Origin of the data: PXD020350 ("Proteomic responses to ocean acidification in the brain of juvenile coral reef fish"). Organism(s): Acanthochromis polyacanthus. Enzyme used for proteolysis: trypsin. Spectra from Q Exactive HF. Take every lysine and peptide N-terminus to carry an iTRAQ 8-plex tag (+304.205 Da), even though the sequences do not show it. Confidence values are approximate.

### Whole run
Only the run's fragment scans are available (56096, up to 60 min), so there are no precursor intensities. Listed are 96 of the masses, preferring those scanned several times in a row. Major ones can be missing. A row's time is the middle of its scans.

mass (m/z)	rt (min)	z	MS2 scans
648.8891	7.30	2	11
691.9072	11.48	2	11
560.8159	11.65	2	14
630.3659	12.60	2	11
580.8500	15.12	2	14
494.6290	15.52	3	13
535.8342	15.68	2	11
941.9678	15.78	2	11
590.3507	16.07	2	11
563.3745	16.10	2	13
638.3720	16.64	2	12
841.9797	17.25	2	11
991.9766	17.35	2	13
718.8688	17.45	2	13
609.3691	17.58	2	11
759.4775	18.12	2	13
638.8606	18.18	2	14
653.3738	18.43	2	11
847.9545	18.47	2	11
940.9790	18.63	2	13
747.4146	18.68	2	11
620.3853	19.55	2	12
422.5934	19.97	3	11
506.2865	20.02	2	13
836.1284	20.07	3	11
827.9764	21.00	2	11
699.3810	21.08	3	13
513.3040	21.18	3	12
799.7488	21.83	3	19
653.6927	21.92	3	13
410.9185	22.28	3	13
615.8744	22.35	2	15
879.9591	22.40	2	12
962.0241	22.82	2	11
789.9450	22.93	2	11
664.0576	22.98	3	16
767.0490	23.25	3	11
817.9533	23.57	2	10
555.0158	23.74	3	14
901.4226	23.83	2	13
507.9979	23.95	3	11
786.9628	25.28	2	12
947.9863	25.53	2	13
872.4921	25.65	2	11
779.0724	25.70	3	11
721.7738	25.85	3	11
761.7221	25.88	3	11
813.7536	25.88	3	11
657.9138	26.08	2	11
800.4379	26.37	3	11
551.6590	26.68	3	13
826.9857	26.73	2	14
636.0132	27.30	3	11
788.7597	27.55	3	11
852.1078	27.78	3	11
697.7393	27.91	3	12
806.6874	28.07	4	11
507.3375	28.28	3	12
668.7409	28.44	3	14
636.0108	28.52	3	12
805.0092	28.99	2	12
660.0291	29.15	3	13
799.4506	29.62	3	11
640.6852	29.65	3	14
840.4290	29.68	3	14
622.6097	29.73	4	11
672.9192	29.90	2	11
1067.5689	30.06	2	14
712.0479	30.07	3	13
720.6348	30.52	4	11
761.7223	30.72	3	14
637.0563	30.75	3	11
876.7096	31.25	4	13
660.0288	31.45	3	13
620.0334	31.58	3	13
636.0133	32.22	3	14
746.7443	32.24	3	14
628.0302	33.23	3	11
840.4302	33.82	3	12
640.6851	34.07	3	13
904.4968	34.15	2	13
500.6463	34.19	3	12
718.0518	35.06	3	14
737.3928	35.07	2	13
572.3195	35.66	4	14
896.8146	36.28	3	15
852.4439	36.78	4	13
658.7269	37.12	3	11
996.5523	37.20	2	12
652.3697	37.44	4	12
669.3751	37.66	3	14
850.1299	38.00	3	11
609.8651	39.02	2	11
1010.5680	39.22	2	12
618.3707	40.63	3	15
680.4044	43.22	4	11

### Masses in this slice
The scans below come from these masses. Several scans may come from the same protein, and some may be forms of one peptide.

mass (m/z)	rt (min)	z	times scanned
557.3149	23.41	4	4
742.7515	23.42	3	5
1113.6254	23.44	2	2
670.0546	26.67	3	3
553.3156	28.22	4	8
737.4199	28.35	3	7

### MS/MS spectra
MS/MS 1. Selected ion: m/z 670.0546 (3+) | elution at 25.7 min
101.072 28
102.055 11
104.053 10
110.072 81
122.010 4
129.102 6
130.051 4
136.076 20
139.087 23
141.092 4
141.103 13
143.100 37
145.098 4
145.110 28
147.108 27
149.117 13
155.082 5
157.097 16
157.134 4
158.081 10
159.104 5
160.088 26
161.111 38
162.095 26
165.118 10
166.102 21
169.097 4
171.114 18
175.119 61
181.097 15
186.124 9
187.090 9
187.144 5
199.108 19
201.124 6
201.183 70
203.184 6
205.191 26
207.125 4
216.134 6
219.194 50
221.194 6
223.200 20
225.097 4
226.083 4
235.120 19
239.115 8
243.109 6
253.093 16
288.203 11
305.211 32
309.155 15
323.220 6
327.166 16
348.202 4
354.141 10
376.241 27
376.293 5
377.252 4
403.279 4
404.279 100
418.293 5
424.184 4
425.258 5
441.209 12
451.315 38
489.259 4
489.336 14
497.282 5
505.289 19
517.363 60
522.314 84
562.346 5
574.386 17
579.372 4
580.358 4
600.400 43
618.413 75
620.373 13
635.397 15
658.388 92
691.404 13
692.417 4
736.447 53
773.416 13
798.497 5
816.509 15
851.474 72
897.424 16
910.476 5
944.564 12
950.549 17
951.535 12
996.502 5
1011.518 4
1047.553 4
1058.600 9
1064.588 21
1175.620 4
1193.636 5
Top hit: VLTPTQNVDTLPHLR
Match confidence: 99%
Assigned peaks: Imm-Q (101.072); Imm-H (110.072); internal TP-CO (171.114); y1 (175.119); internal TP-H2O (181.097); internal TP (199.108); internal PH-CO (207.125); internal PH (235.120); internal QN (243.109); y2 (288.203); cleaved tag (305.211); internal PTQ-H2O (309.155); internal PTQ (327.166); internal LPH (348.202); a1 (376.293); b1 (404.279); y3 (425.258); internal PTQN (441.209); y4-NH3 (505.289); b2 (517.363); y4 (522.314); b3-H2O (600.400); b3 (618.413); y5 (635.397); y6 (736.447); b5-H2O (798.497); b5 (816.509); y7 (851.474); b6 (944.564); y8 (950.549); y9-NH3 (1047.553); b7 (1058.600); y9 (1064.588); y10-NH3 (1175.620)

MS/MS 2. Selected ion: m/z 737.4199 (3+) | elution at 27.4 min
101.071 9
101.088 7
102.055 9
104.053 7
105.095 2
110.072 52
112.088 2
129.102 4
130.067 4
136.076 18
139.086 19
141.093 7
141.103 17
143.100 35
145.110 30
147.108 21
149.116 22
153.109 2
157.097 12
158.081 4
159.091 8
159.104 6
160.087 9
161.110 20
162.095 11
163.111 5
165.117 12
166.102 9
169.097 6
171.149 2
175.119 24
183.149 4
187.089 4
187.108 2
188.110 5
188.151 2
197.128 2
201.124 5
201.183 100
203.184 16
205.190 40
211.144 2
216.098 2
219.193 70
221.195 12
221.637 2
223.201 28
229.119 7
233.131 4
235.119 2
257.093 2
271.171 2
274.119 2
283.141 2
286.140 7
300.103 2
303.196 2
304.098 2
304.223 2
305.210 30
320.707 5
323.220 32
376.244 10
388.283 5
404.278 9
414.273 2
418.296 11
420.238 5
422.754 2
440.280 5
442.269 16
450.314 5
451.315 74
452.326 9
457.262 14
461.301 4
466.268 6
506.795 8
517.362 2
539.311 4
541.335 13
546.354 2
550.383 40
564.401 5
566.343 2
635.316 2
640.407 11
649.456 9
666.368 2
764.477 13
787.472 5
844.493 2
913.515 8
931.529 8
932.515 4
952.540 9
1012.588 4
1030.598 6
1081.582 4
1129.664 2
Top hit: HVVFGSVVEGMDVVK
Match confidence: 99%
Assigned peaks: Imm-E (102.055); Imm-M (104.053); Imm-H (110.072); b1++ (221.637); b2++ (271.171); internal VEG (286.140); cleaved tag (305.210); b3++ (320.707); a1 (414.273); b5++ (422.754); b1 (442.269); y1 (451.315); b6-H2O++ (457.262); b6++ (466.268); b7-H2O++ (506.795); b2 (541.335); y2 (550.383); b3 (640.407); y3 (649.456); y4 (764.477); b4 (787.472); b5 (844.493); b6-H2O (913.515); b6 (931.529); y6 (952.540); b7-H2O (1012.588); b7 (1030.598); y7 (1081.582); b8 (1129.664)

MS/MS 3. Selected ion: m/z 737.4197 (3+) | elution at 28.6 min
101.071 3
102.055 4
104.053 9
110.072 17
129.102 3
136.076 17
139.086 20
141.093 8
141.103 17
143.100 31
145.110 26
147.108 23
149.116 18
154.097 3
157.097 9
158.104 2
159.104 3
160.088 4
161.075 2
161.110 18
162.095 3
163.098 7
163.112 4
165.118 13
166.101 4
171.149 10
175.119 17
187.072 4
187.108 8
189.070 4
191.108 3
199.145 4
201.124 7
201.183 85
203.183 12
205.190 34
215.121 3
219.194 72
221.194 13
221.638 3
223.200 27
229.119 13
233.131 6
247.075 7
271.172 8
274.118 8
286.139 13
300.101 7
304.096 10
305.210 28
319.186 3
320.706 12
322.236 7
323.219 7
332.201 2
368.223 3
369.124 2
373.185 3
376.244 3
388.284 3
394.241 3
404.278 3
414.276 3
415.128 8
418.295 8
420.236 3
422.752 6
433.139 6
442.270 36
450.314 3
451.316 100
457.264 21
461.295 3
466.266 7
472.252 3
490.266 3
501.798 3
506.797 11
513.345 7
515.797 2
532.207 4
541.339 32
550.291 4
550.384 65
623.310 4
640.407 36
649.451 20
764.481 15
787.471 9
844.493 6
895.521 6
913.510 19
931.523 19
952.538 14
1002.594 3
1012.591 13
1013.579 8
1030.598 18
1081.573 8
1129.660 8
Same precursor as scan 2. Recurring here: scan 2's b7, b8, y1, y2, y3, y4, y6 and y7.
Top hit: HVVFGSVVEGMDVVK
Match confidence: 99%
Assigned peaks: Imm-E (102.055); Imm-M (104.053); Imm-H (110.072); internal GM-CO (161.075); internal VV-CO (171.149); internal EG (187.072); internal SV (187.108); internal GM (189.070); internal VV (199.145); internal VE-CO (201.124); b1++ (221.638); internal VE (229.119); internal MD (247.075); b2++ (271.172); internal VEG (286.139); internal GMD (304.096); cleaved tag (305.210); b3++ (320.706); b4++ (394.241); a1 (414.276); b5++ (422.752); internal EGMD (433.139); b1 (442.270); y1 (451.316); b6-H2O++ (457.264); b6++ (466.266); b7-H2O++ (506.797); a2 (513.345); b7++ (515.797); b2 (541.339); y2 (550.384); b3 (640.407); y3 (649.451); y4 (764.481); b4 (787.471); b5 (844.493); y5 (895.521); b6-H2O (913.510); b6 (931.523); y6 (952.538); a7 (1002.594); b7-H2O (1012.591); b7 (1030.598); y7 (1081.573); b8 (1129.660)

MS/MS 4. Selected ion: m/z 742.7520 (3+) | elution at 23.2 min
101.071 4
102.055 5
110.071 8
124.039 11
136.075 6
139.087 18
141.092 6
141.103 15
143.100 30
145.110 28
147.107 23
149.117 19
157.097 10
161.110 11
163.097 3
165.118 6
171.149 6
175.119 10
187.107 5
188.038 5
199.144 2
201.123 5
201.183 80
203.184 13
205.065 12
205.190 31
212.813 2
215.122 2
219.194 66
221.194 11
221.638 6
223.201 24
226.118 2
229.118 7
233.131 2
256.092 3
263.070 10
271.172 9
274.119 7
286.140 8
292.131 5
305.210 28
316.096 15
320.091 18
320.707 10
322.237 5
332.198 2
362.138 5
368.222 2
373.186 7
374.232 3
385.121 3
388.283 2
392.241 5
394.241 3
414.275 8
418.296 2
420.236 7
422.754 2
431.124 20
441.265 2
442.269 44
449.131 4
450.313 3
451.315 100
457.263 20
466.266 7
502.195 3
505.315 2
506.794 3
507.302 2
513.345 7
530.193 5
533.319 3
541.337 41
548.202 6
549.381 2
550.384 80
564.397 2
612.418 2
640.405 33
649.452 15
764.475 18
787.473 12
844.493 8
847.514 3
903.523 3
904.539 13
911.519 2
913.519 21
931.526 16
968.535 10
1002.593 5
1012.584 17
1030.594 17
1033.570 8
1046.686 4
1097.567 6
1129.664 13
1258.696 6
Relative to scan 2, this peptide measures about 16.00 Da heavier. Recurring here: that scan's b6, b6++, b7, b8, y1, y2, y3 and y4. Shifted by that mass: that scan's y6 to 968.535, y7 to 1097.567.
Top hit: HVVFGSVVEGM[Oxidation]DVVK
Match confidence: 99%
Assigned peaks: Imm-E (102.055); Imm-H (110.071); internal VV-CO (171.149); internal SV (187.107); internal VV (199.144); internal VE-CO (201.123); internal GM[Oxidation] (205.065); b1++ (221.638); internal VE (229.118); internal M[Oxidation]D (263.070); b2++ (271.172); internal VEG (286.140); cleaved tag (305.210); internal GM[Oxidation]D (320.091); b3++ (320.707); internal M[Oxidation]DV (362.138); y4-NH3++ (374.232); b4++ (394.241); a1 (414.275); b5++ (422.754); b1 (442.269); internal EGM[Oxidation]D (449.131); y1 (451.315); b6-H2O++ (457.263); b6++ (466.266); b7-H2O++ (506.794); a2 (513.345); b2 (541.337); y2 (550.384); b3 (640.405); y3 (649.452); y4 (764.475); b4 (787.473); b5 (844.493); y5-CH4SO (847.514); y6-CH4SO (904.539); y5 (911.519); b6-H2O (913.519); b6 (931.526); y6 (968.535); a7 (1002.593); b7-H2O (1012.584); b7 (1030.594); y7 (1097.567); b8 (1129.664); b9 (1258.696)

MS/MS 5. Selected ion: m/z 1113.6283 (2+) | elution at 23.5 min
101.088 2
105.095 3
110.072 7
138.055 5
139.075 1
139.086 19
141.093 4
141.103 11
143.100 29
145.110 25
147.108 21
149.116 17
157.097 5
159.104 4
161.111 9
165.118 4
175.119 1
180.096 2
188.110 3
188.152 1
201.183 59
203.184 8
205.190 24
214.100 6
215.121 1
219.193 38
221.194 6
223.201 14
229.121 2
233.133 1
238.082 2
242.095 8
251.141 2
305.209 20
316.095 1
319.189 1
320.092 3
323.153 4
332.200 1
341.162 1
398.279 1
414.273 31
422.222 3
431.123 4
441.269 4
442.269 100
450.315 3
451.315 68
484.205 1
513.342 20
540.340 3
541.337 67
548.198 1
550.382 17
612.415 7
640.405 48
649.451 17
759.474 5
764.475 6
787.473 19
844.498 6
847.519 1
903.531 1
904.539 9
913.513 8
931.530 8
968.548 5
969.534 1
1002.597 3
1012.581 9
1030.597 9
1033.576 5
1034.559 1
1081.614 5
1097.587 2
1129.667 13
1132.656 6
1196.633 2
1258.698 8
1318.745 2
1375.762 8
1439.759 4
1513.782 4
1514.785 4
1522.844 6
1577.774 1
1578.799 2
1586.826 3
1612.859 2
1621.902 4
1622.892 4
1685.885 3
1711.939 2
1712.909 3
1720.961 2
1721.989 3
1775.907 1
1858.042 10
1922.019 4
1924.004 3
The same neutral mass as scan 4, at another charge and at about the same time. Recurring here: that scan's b8, b9, y1, y2, y3, y4, y6 and y7.
Top hit: HVVFGSVVEGM[Oxidation]DVVK
Match confidence: 99%
Assigned peaks: Imm-H (110.072); cleaved tag (305.209); internal GM[Oxidation]D (320.092); a1 (414.273); b1 (442.269); y1 (451.315); a2 (513.342); b2 (541.337); y2 (550.382); a3 (612.415); b3 (640.405); y3 (649.451); a4 (759.474); y4 (764.475); b4 (787.473); b5 (844.498); y5-CH4SO (847.519); a6 (903.531); y6-CH4SO (904.539); b6-H2O (913.513); b6 (931.530); y6 (968.548); a7 (1002.597); b7-H2O (1012.581); b7 (1030.597); y7-CH4SO (1033.576); parent-CH4SO++ (1081.614); y7 (1097.587); b8 (1129.667); y8 (1196.633); b9 (1258.698); y10-CH4SO (1318.745); y11-CH4SO (1375.762); y11 (1439.759); b12-CH4SO (1513.782); b12-CH4SO iso1 (1514.785); b12 (1577.774); y12 (1586.826); b13-CH4SO (1612.859); y13-CH4SO (1621.902); y13-CH4SO iso1 (1622.892); y13 (1685.885); y14-CH4SO (1720.961); b14 (1775.907)

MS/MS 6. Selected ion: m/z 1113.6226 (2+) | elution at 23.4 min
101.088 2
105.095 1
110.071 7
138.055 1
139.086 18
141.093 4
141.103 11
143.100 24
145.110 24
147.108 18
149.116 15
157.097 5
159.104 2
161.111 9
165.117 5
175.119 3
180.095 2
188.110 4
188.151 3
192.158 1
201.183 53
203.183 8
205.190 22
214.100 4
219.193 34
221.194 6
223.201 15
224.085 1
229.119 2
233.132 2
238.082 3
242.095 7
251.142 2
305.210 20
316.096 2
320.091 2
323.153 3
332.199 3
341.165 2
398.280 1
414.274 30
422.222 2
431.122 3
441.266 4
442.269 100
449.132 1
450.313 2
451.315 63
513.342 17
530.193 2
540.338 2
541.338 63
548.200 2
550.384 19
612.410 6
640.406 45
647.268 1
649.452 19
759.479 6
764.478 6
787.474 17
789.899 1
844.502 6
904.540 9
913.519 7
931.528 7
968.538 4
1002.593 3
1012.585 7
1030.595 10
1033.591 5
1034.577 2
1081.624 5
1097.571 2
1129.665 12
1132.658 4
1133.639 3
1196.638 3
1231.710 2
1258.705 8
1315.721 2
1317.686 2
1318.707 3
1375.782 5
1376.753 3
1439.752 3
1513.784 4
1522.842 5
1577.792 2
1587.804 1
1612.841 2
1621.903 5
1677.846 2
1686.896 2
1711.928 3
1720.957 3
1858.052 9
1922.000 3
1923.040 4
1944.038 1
Same neutral mass as scan 4, at another charge and at about the same time. Shared peaks include scan 4's b8, b9, y1, y2, y3, y4, y6 and y7.
Top hit: HVVFGSVVEGM[Oxidation]DVVK
Match confidence: 99%
Assigned peaks: Imm-H (110.071); internal VE (229.119); cleaved tag (305.210); internal GM[Oxidation]D (320.091); a1 (414.274); b1 (442.269); internal EGM[Oxidation]D (449.132); y1 (451.315); a2 (513.342); b2 (541.338); y2 (550.384); a3 (612.410); b3 (640.406); y3 (649.452); a4 (759.479); y4 (764.478); b4 (787.474); b5 (844.502); y6-CH4SO (904.540); b6-H2O (913.519); b6 (931.528); y6 (968.538); a7 (1002.593); b7-H2O (1012.585); b7 (1030.595); parent-CH4SO++ (1081.624); y7 (1097.571); b8 (1129.665); y8 (1196.638); y9-CH4SO (1231.710); b9 (1258.705); b10 (1315.721); y11 (1439.752); b12-CH4SO (1513.784); y12-CH4SO (1522.842); b12 (1577.792); y13-CH4SO (1621.903); b14-CH4SO (1711.928)

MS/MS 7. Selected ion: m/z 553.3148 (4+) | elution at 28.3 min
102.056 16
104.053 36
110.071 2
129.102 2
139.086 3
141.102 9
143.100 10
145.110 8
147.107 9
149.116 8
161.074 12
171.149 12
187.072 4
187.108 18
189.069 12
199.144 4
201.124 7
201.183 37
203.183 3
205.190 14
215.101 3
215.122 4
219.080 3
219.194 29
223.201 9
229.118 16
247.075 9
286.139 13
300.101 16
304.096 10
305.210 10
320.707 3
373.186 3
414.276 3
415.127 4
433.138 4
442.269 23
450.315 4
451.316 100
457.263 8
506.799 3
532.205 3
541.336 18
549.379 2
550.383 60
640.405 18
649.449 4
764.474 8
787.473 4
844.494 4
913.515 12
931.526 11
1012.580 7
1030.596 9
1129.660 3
Same neutral mass as scan 3, at another charge and at about the same time. Shared peaks include scan 3's b5, b6, b7, b8, y1, y2, y3 and y4.
Top hit: HVVFGSVVEGMDVVK
Match confidence: 99%
Assigned peaks: Imm-E (102.056); Imm-M (104.053); Imm-H (110.071); internal GM-CO (161.074); internal VV-CO (171.149); internal EG (187.072); internal SV (187.108); internal GM (189.069); internal VV (199.144); internal VE-CO (201.124); internal DV (215.101); internal MD-CO (219.080); internal VE (229.118); internal MD (247.075); internal VEG (286.139); internal GMD (304.096); cleaved tag (305.210); b3++ (320.707); a1 (414.276); internal EGMD (433.138); b1 (442.269); y1 (451.316); b6-H2O++ (457.263); b7-H2O++ (506.799); b2 (541.336); y2 (550.383); b3 (640.405); y3 (649.449); y4 (764.474); b4 (787.473); b5 (844.494); b6-H2O (913.515); b6 (931.526); b7-H2O (1012.580); b7 (1030.596); b8 (1129.660)

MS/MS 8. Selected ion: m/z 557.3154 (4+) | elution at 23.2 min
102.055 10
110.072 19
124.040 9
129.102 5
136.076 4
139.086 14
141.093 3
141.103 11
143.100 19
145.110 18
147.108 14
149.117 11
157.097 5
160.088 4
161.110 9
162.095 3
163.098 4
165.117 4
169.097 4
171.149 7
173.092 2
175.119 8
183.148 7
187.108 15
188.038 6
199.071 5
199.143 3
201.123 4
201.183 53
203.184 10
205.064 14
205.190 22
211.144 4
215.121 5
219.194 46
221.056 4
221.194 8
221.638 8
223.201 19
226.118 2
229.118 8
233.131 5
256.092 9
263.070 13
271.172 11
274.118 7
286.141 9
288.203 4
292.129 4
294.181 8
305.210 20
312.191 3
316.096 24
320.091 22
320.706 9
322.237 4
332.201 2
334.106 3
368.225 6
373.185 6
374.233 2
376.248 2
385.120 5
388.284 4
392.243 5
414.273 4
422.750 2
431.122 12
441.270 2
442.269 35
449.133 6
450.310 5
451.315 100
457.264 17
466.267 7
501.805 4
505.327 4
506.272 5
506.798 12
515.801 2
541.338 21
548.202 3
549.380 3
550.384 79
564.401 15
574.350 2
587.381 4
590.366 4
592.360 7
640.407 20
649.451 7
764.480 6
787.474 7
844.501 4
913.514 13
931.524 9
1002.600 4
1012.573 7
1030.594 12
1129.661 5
The same neutral mass as scan 4, in a different charge state and at about the same time. The peaks in common include that scan's b6, b6++, b7, b8, y1, y2, y3 and y4.
Top hit: HVVFGSVVEGM[Oxidation]DVVK
Match confidence: 99%
Assigned peaks: Imm-E (102.055); Imm-H (110.072); b1++ (221.638); b2++ (271.172); internal FGS-H2O (274.118); internal VEG (286.141); internal FGS (292.129); cleaved tag (305.210); internal EGM[Oxidation]-H2O (316.096); internal GM[Oxidation]D (320.091); b3++ (320.706); internal EGM[Oxidation] (334.106); y4-NH3++ (374.233); a1 (414.273); b5++ (422.750); b1 (442.269); internal EGM[Oxidation]D (449.133); y1 (451.315); b6-H2O++ (457.264); b6++ (466.267); b7-H2O++ (506.798); b7++ (515.801); b2 (541.338); y2 (550.384); b3 (640.407); y3 (649.451); y4 (764.480); b4 (787.474); b5 (844.501); b6-H2O (913.514); b6 (931.524); a7 (1002.600); b7 (1030.594); b8 (1129.661)

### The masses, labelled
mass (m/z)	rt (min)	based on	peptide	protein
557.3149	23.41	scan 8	HVVFGSVVEGM[Oxidation]DVVK	Peptidyl-prolyl cis-trans isomerase (A0A3Q1FRH5)
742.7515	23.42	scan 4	HVVFGSVVEGM[Oxidation]DVVK	Peptidyl-prolyl cis-trans isomerase (A0A3Q1FRH5)
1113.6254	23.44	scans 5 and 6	HVVFGSVVEGM[Oxidation]DVVK	Peptidyl-prolyl cis-trans isomerase (A0A3Q1FRH5)
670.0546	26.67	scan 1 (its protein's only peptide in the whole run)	VLTPTQNVDTLPHLR	Calmodulin regulated spectrin associated protein family member 3 (A0A3Q1EA69) (rests on one peptide)
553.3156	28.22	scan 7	HVVFGSVVEGMDVVK	Peptidyl-prolyl cis-trans isomerase (A0A3Q1FRH5)
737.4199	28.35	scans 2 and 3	HVVFGSVVEGMDVVK	Peptidyl-prolyl cis-trans isomerase (A0A3Q1FRH5)